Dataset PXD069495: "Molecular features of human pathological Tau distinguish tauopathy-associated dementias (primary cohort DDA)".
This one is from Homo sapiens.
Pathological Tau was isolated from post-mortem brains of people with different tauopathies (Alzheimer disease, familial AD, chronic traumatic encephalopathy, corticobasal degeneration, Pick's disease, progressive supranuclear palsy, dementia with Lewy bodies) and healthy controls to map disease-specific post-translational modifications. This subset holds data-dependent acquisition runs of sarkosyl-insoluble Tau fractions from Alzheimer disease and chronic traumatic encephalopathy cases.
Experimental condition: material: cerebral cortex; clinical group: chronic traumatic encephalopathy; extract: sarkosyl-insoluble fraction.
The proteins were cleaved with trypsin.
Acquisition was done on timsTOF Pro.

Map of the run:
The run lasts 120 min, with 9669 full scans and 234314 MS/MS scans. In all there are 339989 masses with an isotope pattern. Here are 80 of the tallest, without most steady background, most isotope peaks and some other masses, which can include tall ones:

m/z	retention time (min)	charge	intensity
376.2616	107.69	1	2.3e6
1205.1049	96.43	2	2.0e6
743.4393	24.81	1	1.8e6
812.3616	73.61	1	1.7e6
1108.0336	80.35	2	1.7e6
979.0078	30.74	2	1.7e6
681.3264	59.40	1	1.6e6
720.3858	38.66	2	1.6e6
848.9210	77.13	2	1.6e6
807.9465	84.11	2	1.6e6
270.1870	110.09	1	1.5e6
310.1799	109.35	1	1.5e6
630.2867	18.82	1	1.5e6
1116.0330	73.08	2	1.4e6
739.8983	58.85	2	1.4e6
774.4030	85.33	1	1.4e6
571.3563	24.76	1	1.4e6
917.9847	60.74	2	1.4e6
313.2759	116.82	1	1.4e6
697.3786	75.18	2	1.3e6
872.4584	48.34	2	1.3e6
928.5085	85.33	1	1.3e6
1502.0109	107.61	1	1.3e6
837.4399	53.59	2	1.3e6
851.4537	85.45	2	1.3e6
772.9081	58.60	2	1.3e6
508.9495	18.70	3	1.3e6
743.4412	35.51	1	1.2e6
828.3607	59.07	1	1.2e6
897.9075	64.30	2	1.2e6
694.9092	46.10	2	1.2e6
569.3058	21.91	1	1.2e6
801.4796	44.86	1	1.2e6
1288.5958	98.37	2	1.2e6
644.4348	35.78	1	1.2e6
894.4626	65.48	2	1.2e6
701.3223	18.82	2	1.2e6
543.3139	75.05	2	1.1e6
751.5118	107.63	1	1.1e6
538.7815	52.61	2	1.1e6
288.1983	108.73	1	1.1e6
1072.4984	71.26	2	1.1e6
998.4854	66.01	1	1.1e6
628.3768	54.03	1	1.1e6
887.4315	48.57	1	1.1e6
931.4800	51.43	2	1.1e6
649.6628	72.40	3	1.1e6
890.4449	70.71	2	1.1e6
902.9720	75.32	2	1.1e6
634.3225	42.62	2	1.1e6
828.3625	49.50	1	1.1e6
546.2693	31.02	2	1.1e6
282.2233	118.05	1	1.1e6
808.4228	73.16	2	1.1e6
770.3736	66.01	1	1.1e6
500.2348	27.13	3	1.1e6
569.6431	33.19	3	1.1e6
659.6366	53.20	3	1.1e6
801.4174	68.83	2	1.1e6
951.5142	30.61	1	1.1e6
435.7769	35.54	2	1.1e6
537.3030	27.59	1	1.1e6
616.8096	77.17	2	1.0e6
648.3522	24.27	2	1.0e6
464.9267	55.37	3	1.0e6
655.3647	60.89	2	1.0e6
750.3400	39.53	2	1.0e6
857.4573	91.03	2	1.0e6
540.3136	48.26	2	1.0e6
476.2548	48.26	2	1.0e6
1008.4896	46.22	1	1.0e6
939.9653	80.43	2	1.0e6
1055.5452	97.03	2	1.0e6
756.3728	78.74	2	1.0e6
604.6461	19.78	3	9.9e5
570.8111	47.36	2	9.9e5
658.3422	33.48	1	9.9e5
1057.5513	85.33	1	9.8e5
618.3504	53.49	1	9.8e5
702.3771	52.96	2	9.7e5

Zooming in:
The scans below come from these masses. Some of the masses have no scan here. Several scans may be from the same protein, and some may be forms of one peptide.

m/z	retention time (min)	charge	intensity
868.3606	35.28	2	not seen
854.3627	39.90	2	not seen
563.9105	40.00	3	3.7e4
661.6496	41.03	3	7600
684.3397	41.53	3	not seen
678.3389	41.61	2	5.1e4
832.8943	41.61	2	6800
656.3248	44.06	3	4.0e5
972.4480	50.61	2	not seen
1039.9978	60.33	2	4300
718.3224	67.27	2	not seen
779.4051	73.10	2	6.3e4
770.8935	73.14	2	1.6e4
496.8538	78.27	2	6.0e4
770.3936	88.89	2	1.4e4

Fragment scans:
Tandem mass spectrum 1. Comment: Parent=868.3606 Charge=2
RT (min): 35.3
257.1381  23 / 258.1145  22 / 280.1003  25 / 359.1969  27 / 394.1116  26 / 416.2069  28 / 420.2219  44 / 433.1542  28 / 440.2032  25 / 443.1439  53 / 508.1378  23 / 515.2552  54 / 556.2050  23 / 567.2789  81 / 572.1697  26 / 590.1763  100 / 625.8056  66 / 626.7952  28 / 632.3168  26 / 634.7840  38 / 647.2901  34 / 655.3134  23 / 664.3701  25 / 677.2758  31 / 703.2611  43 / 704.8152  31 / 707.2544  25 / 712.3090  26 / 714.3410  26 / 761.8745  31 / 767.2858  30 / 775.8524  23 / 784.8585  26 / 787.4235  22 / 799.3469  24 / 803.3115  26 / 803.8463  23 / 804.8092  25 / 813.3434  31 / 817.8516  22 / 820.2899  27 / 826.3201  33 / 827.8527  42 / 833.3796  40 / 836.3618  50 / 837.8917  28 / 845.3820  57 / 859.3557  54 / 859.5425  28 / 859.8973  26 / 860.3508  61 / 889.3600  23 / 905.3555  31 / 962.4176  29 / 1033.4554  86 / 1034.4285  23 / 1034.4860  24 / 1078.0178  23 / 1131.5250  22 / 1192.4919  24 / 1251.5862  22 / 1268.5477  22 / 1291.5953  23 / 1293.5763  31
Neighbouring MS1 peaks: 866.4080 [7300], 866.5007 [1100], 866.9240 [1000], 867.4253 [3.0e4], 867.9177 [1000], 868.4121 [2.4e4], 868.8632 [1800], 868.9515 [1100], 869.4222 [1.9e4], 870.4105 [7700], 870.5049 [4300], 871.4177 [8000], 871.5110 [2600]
Plausible peptides: no reliable match

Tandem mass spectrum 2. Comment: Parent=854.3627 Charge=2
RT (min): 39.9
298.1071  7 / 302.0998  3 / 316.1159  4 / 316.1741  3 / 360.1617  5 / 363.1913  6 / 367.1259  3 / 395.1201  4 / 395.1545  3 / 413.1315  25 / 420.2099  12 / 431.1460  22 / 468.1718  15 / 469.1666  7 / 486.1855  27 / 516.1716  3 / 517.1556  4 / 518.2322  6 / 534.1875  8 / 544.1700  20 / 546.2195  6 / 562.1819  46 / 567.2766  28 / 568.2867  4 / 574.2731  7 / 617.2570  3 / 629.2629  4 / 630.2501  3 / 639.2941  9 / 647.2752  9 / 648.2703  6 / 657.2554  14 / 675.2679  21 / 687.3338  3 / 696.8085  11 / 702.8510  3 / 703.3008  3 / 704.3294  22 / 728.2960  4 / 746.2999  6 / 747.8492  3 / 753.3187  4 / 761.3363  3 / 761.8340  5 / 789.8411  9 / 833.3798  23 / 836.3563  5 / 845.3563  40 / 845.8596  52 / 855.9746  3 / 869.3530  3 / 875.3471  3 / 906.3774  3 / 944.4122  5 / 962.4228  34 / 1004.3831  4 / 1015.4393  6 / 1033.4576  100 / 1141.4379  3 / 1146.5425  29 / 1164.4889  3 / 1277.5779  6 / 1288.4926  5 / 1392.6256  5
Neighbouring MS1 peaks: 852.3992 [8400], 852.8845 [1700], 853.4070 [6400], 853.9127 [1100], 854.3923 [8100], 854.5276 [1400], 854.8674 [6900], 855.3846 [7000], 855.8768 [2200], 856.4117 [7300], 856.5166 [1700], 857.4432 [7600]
Plausible peptides:
#1 EGEDMIAEEHFGSEK, probability 0.99
Fragment assignments: b3-H2O+ 298.1071, internal GED 302.0998, b3+ 316.1159, internal DMI 360.1617, y3+ 363.1913, b4-H2O+ 413.1315, y4+ 420.2099, b4+ 431.1460, a5+ 534.1875, b5-H2O+ 544.1700, b5+ 562.1819, y5+ 567.2766, y11++ 639.2941, a6+ 647.2752, b6-H2O+ 657.2554, b6+ 675.2679, y12++ 696.8085, y6+ 704.3294, b7-H2O+ 728.2960, b7+ 746.2999, y13++ 761.3363, y13++ M+1 761.8340, y14++ 789.8411, y7+ 833.3798, parent-H2O++ 845.3563, parent-NH3++ 845.8596, b8+ 875.3471, y8-H2O+ 944.4122, y8+ 962.4228, b9+ 1004.3831, y9-H2O+ 1015.4393, y9+ 1033.4576, b10+ 1141.4379, y10+ 1146.5425, y11+ 1277.5779, b11+ 1288.4926, y12+ 1392.6256

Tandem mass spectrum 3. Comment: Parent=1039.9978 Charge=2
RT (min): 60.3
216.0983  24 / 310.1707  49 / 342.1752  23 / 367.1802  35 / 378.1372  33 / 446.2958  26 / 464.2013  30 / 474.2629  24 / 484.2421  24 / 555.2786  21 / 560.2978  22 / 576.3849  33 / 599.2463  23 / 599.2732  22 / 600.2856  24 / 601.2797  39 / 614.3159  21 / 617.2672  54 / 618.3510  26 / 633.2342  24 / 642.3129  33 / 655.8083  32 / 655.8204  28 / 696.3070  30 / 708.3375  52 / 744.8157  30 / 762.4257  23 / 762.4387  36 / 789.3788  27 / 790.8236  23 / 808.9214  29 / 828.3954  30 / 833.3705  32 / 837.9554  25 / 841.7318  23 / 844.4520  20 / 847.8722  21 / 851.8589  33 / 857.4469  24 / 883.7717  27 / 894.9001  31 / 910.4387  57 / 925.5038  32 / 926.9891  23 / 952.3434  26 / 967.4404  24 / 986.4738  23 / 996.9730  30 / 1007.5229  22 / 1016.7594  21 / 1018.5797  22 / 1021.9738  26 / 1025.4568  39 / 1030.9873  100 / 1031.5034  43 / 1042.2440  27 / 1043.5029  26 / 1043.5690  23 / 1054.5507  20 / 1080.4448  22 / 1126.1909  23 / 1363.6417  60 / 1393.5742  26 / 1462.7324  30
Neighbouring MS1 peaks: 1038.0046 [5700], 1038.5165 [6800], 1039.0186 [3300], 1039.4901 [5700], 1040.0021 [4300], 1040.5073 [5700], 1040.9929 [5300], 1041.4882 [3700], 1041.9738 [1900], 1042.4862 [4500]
Plausible peptides:
#1 (fo)-IVSSSDVGHDEYSTQSLVK, probability 0.35
Fragment assignments: b3-H2O+ 310.1707, y4+ 446.2958, b5-H2O+ 484.2421, b6-H2O+ 599.2732, b6+ 617.2672, y7+ 762.4387, y14++ 789.3788, b16-H2O++ 851.8589, b9+ 910.4387, y8+ 925.5038, b10+ 1025.4568, parent-H2O++ 1030.9873, parent-NH3++ 1031.5034, y9+ 1054.5507, y12+ 1363.6417, y13+ 1462.7324

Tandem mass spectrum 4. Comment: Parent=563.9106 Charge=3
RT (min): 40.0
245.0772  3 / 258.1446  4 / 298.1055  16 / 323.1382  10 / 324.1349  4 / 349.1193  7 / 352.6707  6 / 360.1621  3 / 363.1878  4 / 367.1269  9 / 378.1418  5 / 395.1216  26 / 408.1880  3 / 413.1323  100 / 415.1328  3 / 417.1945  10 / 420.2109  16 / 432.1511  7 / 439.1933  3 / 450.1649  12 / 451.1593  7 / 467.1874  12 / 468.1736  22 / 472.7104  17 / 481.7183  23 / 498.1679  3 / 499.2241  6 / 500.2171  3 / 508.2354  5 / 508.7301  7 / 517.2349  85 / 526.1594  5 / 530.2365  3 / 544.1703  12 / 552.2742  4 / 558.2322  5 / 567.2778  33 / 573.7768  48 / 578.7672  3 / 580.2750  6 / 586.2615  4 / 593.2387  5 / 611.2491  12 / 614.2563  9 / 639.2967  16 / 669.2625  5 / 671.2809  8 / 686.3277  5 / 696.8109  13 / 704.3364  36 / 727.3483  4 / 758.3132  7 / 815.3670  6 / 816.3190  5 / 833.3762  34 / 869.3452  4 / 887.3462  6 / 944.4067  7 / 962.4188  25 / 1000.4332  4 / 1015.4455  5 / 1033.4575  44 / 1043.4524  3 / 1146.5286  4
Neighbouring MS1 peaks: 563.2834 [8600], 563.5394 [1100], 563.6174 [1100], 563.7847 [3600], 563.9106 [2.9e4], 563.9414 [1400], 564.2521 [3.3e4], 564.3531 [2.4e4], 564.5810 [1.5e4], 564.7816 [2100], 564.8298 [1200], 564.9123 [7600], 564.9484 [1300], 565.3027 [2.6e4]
Plausible peptides:
#1 E(-h2o)GEDMIAEEHFGSEK, probability 0.45
#2 EGE(-h2o)DMIAEEHFGSEK, probability 0.40
Fragment assignments under the best match: internal ED 245.0772, y2-H2O+ 258.1446, b3+ 298.1055, y6++ 352.6707, internal DMI 360.1621, y3+ 363.1878, b4-H2O+ 395.1216, y7-H2O++ 408.1880, b4+ 413.1323, y7++ 417.1945, y4+ 420.2109, internal AEEH 467.1874, y8-H2O++ 472.7104, y8++ 481.7183, y9-H2O++ 508.2354, y9++ 517.2349, b5-H2O+ 526.1594, b5+ 544.1703, parent-NH3+++ 558.2322, y5+ 567.2778, y10++ 573.7768, y11++ 639.2967, y6-H2O+ 686.3277, y12++ 696.8109, y6+ 704.3364, y7-H2O+ 815.3670, y7+ 833.3762, y8-H2O+ 944.4067, y8+ 962.4188, y9-H2O+ 1015.4455, y9+ 1033.4575, y10+ 1146.5286

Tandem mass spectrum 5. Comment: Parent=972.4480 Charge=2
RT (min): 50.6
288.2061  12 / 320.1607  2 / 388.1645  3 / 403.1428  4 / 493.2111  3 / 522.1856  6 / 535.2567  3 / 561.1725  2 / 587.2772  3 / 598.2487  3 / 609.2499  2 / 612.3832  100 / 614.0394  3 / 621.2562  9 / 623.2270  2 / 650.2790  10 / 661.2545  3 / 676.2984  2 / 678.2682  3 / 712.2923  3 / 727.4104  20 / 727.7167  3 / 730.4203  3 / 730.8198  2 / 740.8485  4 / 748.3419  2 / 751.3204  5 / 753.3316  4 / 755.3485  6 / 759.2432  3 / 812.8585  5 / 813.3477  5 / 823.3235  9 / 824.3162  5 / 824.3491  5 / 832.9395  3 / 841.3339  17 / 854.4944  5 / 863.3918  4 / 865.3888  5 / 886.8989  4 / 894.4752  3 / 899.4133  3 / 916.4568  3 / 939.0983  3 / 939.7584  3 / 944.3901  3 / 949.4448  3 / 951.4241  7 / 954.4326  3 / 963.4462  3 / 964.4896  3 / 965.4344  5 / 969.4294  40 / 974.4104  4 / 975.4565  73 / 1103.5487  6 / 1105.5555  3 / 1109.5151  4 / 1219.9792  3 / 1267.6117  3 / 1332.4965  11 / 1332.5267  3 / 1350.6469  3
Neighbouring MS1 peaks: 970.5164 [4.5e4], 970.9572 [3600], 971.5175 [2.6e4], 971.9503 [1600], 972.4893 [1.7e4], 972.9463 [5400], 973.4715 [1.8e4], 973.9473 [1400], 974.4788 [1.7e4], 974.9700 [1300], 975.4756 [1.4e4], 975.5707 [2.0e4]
Plausible peptides:
#1 FATDGEGYKPC(triox)DPQVIR, probability 0.90
Fragment assignments: y2+ 288.2061, b3+ 320.1607, internal TDGE 403.1428, b11++ 609.2499, y5+ 612.3832, b6+ 621.2562, a7+ 650.2790, b7+ 678.2682, y6+ 727.4104, y13++ 755.3485, y14++ 812.8585, b8-H2O+ 823.3235, b8+ 841.3339, y15++ 863.3918, b9-H2O+ 951.4241, parent-H2O++ 963.4462, b9+ 969.4294, y8+ 975.4565, y9+ 1103.5487, b12+ 1332.4965

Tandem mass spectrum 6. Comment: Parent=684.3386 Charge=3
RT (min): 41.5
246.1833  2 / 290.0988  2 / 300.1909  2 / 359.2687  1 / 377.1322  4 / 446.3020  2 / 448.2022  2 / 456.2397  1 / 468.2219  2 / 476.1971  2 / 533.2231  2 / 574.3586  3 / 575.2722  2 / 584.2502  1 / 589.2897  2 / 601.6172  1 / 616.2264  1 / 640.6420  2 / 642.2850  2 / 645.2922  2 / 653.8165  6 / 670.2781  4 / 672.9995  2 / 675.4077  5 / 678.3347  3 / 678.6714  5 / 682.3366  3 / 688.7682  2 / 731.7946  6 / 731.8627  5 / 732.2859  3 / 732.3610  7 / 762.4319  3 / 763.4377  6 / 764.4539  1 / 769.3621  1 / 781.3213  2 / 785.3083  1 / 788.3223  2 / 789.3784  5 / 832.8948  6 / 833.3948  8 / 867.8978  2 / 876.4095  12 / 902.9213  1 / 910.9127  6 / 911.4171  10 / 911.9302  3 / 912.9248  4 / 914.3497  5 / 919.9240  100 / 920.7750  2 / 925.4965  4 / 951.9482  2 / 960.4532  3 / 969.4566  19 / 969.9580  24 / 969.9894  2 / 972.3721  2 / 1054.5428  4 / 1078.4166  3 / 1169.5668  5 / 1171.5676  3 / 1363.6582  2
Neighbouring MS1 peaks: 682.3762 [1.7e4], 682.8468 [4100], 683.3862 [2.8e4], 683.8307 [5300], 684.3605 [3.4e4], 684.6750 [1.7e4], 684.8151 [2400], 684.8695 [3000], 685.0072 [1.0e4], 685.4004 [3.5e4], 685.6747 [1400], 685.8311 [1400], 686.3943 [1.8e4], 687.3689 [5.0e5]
Plausible peptides:
#1 IVSSSDVGHDEYSTQSLVK, probability 0.99
Fragment assignments: y2+ 246.1833, internal SSD 290.0988, b3+ 300.1909, y3+ 359.2687, internal SSSD 377.1322, y4+ 446.3020, b5-H2O+ 456.2397, y5+ 574.3586, b6+ 589.2897, b12++ 645.2922, y11++ 653.8165, y6+ 675.4077, parent-H2O+++ 678.3347, parent-NH3+++ 678.6714, y12++ 682.3366, y13++ 731.8627, y13++ M+1 732.3610, y7+ 762.4319, y14++ 789.3784, y15++ 832.8948, y15++ M+1 833.3948, y16-NH3++ 867.8978, y16++ 876.4095, y17-H2O++ 910.9127, y17-NH3++ 911.4171, y17++ 919.9240, y8+ 925.4965, y18-H2O++ 960.4532, y18++ 969.4566, y18++ M+1 969.9580, y9+ 1054.5428, y10+ 1169.5668, y12+ 1363.6582

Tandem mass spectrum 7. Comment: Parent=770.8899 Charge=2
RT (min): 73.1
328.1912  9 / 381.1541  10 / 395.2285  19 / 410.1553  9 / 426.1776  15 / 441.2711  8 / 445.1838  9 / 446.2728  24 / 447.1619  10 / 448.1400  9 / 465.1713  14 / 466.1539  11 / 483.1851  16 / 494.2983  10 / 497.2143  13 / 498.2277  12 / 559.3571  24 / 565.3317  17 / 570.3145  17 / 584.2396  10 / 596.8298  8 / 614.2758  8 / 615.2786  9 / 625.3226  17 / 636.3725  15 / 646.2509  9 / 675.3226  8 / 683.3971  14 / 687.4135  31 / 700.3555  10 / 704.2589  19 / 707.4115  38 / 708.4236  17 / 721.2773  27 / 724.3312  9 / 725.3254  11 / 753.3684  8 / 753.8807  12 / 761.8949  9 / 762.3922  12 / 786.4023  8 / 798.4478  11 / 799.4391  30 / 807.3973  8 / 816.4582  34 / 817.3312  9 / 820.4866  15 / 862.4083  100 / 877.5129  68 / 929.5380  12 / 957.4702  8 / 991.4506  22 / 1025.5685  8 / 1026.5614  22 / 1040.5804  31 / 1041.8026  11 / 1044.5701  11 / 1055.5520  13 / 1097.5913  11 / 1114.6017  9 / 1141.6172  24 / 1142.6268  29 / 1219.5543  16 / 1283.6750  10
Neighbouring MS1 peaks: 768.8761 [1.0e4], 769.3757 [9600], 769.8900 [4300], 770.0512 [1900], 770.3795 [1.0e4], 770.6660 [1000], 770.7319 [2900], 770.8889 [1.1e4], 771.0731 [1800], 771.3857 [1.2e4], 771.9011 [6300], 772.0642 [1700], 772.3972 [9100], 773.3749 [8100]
Plausible peptides:
#1 EQWAN(-nh3)LEQLSAIR, probability 0.75
Fragment assignments: b3-H2O+ 426.1776, y4+ 446.2728, b4-H2O+ 497.2143, y5+ 559.3571, y6+ 687.4135, b6+ 725.3254, y7-H2O+ 798.4478, y7-NH3+ 799.4391, y7+ 816.4582, y8+ 929.5380, y9+ 1026.5614, y10+ 1097.5913, y11+ 1283.6750

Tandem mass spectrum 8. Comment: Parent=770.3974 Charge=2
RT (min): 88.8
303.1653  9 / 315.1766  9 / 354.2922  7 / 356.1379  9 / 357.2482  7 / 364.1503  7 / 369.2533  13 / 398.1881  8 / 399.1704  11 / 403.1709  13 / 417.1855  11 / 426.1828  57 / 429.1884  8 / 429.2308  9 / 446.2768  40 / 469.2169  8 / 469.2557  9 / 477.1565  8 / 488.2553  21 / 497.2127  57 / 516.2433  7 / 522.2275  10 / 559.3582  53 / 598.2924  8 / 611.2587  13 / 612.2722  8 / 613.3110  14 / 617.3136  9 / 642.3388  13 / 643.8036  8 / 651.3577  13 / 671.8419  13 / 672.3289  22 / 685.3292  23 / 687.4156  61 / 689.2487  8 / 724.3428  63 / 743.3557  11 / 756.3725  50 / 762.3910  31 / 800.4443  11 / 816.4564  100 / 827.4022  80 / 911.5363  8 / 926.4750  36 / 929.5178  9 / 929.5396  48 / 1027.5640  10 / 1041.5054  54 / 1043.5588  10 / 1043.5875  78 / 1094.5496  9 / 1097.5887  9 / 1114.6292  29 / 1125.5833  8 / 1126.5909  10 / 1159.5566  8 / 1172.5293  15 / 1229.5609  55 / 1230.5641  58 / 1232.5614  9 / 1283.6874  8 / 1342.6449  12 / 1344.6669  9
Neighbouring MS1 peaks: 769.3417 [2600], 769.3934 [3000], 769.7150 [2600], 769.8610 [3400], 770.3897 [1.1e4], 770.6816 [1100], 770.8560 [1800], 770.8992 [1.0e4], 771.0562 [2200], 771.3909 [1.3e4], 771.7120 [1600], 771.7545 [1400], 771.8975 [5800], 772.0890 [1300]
Plausible peptides:
#1 (pyro)-EQWANLEQLSAIR, probability 0.75
Fragment assignments: a3+ 398.1881, b3+ 426.1828, y4+ 446.2768, a4+ 469.2169, b4+ 497.2127, y5+ 559.3582, b5+ 611.2587, y11-NH3++ 642.3388, y6+ 687.4156, b6+ 724.3428, y7+ 816.4564, y8-H2O+ 911.5363, y8+ 929.5396, y9+ 1043.5875, y10-NH3+ 1097.5887, y10+ 1114.6292, y11-NH3+ 1283.6874

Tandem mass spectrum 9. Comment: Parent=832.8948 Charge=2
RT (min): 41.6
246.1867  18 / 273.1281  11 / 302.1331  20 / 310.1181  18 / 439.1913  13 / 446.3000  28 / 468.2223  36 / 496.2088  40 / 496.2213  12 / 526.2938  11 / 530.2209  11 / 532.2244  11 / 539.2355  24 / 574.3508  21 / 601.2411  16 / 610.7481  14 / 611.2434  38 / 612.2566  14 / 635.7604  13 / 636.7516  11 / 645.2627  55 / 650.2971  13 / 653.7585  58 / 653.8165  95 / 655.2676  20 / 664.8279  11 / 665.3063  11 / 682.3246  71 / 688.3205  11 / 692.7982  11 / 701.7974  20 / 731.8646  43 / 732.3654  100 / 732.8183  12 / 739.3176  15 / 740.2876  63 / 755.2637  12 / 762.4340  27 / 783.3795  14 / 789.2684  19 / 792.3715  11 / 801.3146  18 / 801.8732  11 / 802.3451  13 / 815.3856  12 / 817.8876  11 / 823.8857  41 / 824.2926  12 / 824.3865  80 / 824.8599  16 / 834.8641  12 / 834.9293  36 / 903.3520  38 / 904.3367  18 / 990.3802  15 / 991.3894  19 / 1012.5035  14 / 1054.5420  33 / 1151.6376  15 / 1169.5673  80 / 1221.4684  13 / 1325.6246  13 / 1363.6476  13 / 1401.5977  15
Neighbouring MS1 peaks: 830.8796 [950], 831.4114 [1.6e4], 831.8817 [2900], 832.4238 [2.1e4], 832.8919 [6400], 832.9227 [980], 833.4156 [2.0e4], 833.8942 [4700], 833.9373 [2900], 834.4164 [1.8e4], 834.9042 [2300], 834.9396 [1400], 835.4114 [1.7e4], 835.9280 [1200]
Relative to scan 6, this peptide measures about 386.22 Da lighter. Recurring here: scan 6's y5+, y7+, y9+, y10+, y11++, y12+, y12++ and y13++.
Plausible peptides:
#1 SDVGHDEYSTQSLVK, probability 0.99
Fragment assignments: b3+ 302.1331, y4+ 446.3000, a5+ 468.2223, b5+ 496.2088, y5+ 574.3508, b11-H2O++ 601.2411, b6+ 611.2434, b12++ 653.7585, y11++ 653.8165, y12++ 682.3246, b13-NH3++ 701.7974, y13++ 731.8646, b7+ 740.2876, y7+ 762.4340, parent-H2O++ 823.8857, parent-NH3++ 824.3865, b8+ 903.3520, b9+ 990.3802, y9+ 1054.5420, y10+ 1169.5673, y12+ 1363.6476, b13-H2O+ 1401.5977

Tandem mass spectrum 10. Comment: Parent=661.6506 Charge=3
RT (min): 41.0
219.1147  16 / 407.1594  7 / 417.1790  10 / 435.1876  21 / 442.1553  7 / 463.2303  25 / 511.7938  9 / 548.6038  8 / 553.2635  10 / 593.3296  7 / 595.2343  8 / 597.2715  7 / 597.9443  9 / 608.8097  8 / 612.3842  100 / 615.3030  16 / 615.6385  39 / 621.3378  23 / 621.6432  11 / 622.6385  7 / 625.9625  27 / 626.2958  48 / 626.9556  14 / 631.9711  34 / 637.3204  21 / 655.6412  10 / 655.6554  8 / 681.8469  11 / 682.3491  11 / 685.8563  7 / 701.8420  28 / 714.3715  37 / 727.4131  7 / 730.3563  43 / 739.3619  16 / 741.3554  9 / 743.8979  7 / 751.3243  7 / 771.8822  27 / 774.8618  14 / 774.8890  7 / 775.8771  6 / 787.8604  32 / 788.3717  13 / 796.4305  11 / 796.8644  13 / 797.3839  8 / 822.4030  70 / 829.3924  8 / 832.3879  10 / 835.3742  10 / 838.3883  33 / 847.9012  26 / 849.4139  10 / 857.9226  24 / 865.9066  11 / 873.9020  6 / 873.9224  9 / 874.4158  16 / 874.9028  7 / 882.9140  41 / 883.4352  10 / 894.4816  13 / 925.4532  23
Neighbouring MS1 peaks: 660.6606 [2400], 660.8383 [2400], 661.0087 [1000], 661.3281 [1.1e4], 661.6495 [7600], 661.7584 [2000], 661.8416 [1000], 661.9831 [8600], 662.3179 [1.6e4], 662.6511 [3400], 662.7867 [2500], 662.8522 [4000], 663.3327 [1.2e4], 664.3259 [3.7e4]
Plausible peptides:
#1 FATDGEGYKP(ox)C(pam)DPQVIR, probability 0.40
Fragment assignments: b2+ 219.1147, internal GEGY 407.1594, b4-H2O+ 417.1790, b4+ 435.1876, y5+ 612.3842, parent-H2O+++ 655.6412, y11++ 681.8469, y11++ M+1 682.3491, y6+ 727.4131, y13++ 774.8890, y14++ 832.3879, y15-H2O++ 873.9020, y15-NH3++ 874.4158, y15++ 882.9140, y7-H2O+ 883.4352

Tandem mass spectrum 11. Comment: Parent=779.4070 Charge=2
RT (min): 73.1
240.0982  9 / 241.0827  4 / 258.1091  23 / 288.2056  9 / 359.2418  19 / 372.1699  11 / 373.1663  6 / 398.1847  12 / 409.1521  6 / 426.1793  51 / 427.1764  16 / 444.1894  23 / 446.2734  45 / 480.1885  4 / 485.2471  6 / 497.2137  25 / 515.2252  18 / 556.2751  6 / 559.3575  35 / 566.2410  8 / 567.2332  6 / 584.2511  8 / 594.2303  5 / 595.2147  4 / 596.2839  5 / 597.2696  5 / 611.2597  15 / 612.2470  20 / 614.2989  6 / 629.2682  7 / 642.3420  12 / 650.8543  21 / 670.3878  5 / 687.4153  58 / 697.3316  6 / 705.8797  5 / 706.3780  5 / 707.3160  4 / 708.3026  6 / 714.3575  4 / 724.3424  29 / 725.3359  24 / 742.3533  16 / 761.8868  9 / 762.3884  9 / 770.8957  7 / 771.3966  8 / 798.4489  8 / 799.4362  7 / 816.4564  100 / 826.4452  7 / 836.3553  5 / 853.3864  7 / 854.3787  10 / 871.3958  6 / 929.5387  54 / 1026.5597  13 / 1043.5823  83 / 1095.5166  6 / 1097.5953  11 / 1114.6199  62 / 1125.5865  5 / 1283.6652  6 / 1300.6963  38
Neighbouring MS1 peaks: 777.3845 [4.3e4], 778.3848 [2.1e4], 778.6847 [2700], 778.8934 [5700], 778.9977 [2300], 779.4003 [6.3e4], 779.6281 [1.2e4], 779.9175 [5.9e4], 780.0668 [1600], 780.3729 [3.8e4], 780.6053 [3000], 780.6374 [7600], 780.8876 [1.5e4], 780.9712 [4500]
Plausible peptides:
#1 EQWANLEQLSAIR, probability 0.99
Fragment assignments: b2-H2O+ 240.0982, b2-NH3+ 241.0827, b2+ 258.1091, y2+ 288.2056, y3+ 359.2418, internal WAN 372.1699, b3-H2O+ 426.1793, b3+ 444.1894, y4+ 446.2734, b4-H2O+ 497.2137, b4+ 515.2252, y5+ 559.3575, b5-H2O+ 611.2597, b5-NH3+ 612.2470, b5+ 629.2682, y11-NH3++ 642.3420, y11++ 650.8543, y6-NH3+ 670.3878, y6+ 687.4153, y12-H2O++ 705.8797, y12-NH3++ 706.3780, a6+ 714.3575, b6-H2O+ 724.3424, b6-NH3+ 725.3359, b6+ 742.3533, parent-NH3++ 770.8957, parent-NH3++ M+1 771.3966, y7-H2O+ 798.4489, y7-NH3+ 799.4362, y7+ 816.4564, b7-H2O+ 853.3864, b7-NH3+ 854.3787, b7+ 871.3958, y8+ 929.5387, y9-NH3+ 1026.5597, y9+ 1043.5823, b9-NH3+ 1095.5166, y10-NH3+ 1097.5953, y10+ 1114.6199, y11-NH3+ 1283.6652, y11+ 1300.6963

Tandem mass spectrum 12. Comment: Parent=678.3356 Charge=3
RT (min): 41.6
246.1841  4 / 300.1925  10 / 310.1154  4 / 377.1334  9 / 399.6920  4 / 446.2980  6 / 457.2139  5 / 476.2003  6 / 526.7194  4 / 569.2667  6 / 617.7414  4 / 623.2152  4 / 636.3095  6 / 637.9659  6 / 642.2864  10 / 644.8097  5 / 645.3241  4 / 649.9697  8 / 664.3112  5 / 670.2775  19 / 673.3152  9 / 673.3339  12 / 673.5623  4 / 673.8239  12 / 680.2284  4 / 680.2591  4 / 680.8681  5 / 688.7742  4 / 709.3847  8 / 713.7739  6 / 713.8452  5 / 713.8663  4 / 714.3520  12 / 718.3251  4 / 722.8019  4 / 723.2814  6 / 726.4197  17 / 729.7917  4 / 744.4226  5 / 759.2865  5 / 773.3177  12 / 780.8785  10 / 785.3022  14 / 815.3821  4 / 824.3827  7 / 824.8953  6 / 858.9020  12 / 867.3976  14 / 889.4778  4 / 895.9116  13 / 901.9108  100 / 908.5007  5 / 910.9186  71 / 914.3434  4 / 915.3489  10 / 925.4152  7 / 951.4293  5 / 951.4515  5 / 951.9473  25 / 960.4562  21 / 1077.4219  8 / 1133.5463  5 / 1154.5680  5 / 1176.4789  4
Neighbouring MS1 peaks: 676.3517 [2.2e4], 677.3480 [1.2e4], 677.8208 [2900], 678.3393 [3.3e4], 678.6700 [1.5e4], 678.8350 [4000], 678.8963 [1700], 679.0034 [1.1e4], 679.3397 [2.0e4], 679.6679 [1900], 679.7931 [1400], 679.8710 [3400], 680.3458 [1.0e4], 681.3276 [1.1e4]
Plausible peptides:
#1 IVSSSDVGHDEYST(-h2o)QSLVK, probability 0.20
#2 IVSSSDVGHDEYS(-h2o)TQSLVK, probability 0.15
Fragment assignments under the best match: y2+ 246.1841, b3+ 300.1925, internal GHD 310.1154, internal SSSD 377.1334, y4+ 446.2980, y11-NH3++ 636.3095, y11++ 644.8097, y12-H2O++ 664.3112, y12++ 673.3152, y13-H2O++ 713.8452, y13-NH3++ 714.3520, y7-H2O+ 726.4197, y7+ 744.4226, y15-NH3++ 815.3821, y16-NH3++ 858.9020, y16++ 867.3976, y8-H2O+ 889.4778, y17-H2O++ 901.9108, y17++ 910.9186, y18-H2O++ 951.4515, y18-NH3++ 951.9473, y18++ 960.4562, y10-H2O+ 1133.5463

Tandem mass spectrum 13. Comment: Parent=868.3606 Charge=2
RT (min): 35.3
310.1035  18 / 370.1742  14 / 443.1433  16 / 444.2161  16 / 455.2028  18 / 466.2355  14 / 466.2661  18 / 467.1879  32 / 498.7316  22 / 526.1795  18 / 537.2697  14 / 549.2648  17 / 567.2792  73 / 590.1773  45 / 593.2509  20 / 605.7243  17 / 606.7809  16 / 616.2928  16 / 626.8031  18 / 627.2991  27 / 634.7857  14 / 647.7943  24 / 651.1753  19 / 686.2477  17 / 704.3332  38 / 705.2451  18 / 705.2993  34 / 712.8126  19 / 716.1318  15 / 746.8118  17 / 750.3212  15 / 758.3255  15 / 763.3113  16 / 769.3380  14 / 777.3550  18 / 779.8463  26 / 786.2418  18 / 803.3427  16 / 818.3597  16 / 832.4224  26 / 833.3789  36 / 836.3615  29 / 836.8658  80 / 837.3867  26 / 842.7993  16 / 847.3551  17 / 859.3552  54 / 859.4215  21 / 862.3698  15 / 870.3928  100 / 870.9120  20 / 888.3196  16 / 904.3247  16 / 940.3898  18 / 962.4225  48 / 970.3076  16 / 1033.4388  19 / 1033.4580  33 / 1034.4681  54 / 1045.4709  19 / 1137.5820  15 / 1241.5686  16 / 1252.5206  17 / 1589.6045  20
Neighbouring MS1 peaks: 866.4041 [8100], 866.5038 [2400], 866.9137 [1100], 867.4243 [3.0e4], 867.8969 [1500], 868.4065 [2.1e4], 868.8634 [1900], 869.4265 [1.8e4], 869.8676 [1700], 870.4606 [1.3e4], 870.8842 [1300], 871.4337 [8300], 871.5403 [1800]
Against scan 2, the neutral mass is about 28.00 Da heavier. Shared peaks include scan 2's y5+, y6+, y7+, y8+ and y9+. Moved by the same mass: scan 2's b5+ to 590.1773.
Plausible peptides:
#1 (fo)-EGEDMIAEEHFGSEK, probability 0.80
Fragment assignments: internal AEEH 467.1879, y5-H2O+ 549.2648, y5+ 567.2792, b5+ 590.1773, y6+ 704.3332, y7+ 833.3789, parent-H2O++ 859.3552, y8+ 962.4225, y9+ 1033.4580, b14+ 1589.6045

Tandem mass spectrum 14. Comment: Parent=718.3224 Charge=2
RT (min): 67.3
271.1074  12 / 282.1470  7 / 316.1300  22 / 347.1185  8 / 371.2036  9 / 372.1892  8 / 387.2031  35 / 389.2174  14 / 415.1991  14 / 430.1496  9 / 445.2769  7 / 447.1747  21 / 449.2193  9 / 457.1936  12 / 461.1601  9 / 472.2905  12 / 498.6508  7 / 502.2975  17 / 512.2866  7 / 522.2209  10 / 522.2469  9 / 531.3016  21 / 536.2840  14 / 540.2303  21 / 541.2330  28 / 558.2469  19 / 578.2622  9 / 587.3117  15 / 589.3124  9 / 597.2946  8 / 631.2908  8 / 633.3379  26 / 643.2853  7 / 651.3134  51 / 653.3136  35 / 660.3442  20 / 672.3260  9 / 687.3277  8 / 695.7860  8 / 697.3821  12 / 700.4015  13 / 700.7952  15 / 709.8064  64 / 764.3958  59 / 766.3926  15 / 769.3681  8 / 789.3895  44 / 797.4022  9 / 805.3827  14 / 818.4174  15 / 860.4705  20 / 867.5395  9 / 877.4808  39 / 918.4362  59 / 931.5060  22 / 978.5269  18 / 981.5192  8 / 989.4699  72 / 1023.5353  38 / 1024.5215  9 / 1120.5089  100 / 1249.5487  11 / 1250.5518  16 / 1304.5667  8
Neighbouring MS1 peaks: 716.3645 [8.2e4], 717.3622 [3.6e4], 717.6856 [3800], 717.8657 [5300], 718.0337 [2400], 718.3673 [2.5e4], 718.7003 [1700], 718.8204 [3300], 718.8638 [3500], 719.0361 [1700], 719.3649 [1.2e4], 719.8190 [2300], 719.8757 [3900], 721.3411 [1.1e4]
Plausible peptides:
#1 WEMAEEEGWIR, probability 0.99
Fragment assignments: b2+ 316.1300, b3+ 447.1747, y4+ 531.3016, y5+ 660.3442, parent-NH3++ 709.8064, y6+ 789.3895, y7+ 918.4362, y8+ 989.4699, y9+ 1120.5089, y10+ 1249.5487, y10+ M+1 1250.5518

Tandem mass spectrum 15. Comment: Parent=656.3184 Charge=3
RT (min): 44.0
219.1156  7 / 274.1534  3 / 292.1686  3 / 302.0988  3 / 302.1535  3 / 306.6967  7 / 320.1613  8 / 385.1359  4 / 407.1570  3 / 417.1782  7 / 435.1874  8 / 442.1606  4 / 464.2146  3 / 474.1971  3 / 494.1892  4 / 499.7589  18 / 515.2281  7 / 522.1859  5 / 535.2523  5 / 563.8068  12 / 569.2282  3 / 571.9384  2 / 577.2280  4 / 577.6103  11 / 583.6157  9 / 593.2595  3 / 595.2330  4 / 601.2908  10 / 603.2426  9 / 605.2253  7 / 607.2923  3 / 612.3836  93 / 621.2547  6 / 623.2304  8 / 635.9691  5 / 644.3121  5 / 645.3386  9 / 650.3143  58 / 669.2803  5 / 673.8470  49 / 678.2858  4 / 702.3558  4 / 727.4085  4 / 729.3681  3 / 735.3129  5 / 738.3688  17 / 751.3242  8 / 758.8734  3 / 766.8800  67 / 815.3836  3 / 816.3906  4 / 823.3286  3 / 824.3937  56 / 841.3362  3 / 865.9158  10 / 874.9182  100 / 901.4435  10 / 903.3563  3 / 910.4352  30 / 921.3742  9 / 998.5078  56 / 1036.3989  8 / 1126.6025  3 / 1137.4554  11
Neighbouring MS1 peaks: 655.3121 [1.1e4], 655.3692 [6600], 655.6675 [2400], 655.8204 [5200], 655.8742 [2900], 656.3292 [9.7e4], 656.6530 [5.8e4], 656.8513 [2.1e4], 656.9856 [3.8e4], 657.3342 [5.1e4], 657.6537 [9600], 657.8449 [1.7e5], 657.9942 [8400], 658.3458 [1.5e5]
Compared with scan 5, this peptide measures about 23.05 Da heavier. Recurring here: that scan's b3+, b6+, b8+, y5+ and y6+. Shifted by that mass, divided by the ion's charge: scan 5's y8+ to 998.5078, y9+ to 1126.6025, y13++ to 766.8800, y14++ to 824.3937, y15++ to 874.9182.
Plausible peptides:
#1 FATDGEGYKPC(pam)DPQVIR, probability 0.99
Fragment assignments: b2+ 219.1156, a3+ 292.1686, internal DGE 302.0988, b3-H2O+ 302.1535, y5++ 306.6967, b3+ 320.1613, internal GEGY 407.1570, b4-H2O+ 417.1782, b4+ 435.1874, b5-H2O+ 474.1971, y8++ 499.7589, internal KPC(pam)D 515.2281, y9++ 563.8068, y15+++ 583.6157, a6+ 593.2595, b6-H2O+ 603.2426, y16+++ 607.2923, y5+ 612.3836, b6+ 621.2547, y10++ 645.3386, parent-H2O+++ 650.3143, b12-H2O++ 669.2803, y11++ 673.8470, y6+ 727.4085, y12-H2O++ 729.3681, y12++ 738.3688, y13++ 766.8800, y14-H2O++ 815.3836, b8-H2O+ 823.3286, y14++ 824.3937, b8+ 841.3362, y15-H2O++ 865.9158, y15++ 874.9182, y16++ 910.4352, y8+ 998.5078, y9+ 1126.6025

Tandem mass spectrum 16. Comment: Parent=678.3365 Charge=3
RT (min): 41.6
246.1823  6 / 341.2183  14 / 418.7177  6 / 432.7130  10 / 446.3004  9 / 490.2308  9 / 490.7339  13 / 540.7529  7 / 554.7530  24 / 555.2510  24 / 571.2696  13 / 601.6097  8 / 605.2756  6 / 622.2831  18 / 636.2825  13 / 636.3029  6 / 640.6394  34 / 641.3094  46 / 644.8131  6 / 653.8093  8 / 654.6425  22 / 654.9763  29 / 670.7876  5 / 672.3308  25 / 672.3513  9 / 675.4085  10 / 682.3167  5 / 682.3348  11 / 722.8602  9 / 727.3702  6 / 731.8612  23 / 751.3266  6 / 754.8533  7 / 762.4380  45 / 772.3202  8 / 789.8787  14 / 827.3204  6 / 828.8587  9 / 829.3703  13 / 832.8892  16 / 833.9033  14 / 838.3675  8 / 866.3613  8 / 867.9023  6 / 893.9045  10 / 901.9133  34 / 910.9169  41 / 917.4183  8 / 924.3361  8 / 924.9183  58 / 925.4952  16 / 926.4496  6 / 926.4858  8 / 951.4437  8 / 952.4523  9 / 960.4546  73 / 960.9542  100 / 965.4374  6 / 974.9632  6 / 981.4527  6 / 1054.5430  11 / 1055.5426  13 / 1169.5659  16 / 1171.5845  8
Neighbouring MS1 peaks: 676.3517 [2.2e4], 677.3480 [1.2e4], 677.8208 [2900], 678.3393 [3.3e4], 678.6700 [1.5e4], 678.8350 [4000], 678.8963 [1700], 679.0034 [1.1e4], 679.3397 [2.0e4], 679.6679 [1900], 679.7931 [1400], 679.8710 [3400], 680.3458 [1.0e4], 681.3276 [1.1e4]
Plausible peptides:
#1 IVS(-h2o)SSDVGHDEYSTQSLVK, probability 0.40
#2 IVSS(-h2o)SDVGHDEYSTQSLVK, probability 0.40
Fragment assignments under the best match: y2+ 246.1823, b9++ 432.7130, y4+ 446.3004, b10++ 490.2308, b11++ 554.7530, b11++ M+1 555.2510, b6+ 571.2696, b12++ 636.2825, y18+++ 640.6394, y11-H2O++ 644.8131, y11++ 653.8093, b13-H2O++ 670.7876, parent-H2O+++ 672.3308, y6+ 675.4085, y12++ 682.3348, y13-H2O++ 722.8602, b8+ 727.3702, y13++ 731.8612, y7+ 762.4380, b16-H2O++ 828.8587, y15++ 832.8892, y16-NH3++ 867.9023, y17-H2O++ 901.9133, y17++ 910.9169, y8+ 925.4952, y18-H2O++ 951.4437, y18++ 960.4546, y18++ M+1 960.9542, y9+ 1054.5430, y9+ M+1 1055.5426, y10+ 1169.5659

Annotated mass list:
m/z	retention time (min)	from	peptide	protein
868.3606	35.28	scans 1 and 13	(fo)-EGEDMIAEEHFGSEK (uncertain)	SPTBN1, if the peptide is right
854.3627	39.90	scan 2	EGEDMIAEEHFGSEK	SPTBN1
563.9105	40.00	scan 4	E(-h2o)GEDMIAEEHFGSEK (site uncertain)	SPTBN1
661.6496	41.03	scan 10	FATDGEGYKP(ox)C(pam)DPQVIR (only a guess)	SPTBN1, if the peptide is right
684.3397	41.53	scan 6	IVSSSDVGHDEYSTQSLVK	SPTBN1
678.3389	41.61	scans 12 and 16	IVS(-h2o)SSDVGHDEYSTQSLVK (site uncertain)	SPTBN1
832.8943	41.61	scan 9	SDVGHDEYSTQSLVK	SPTBN1
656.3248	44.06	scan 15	FATDGEGYKPC(pam)DPQVIR	SPTBN1
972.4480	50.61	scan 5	FATDGEGYKPC(triox)DPQVIR	SPTBN1
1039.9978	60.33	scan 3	(fo)-IVSSSDVGHDEYSTQSLVK (only a guess)	SPTBN1, if the peptide is right
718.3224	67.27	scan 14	WEMAEEEGWIR	SPTBN1
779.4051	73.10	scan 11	EQWANLEQLSAIR	SPTBN1
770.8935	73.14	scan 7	EQWAN(-nh3)LEQLSAIR (uncertain)	SPTBN1, if the peptide is right
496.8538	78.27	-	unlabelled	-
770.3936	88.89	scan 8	(pyro)-EQWANLEQLSAIR (uncertain)	SPTBN1, if the peptide is right

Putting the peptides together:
- Scans 2, 4, 5, 6, 9, 11, 14, 15 and 16: 6 peptides of Spectrin beta chain, non-erythrocytic 1 (SPTBN1, Q01082). These scans cover residues 594-610, 645-655, 700-714, 724-736 and 766-784 of its 2364 residues. Scans 3, 7, 8, 10, 12 and 13 may belong here too.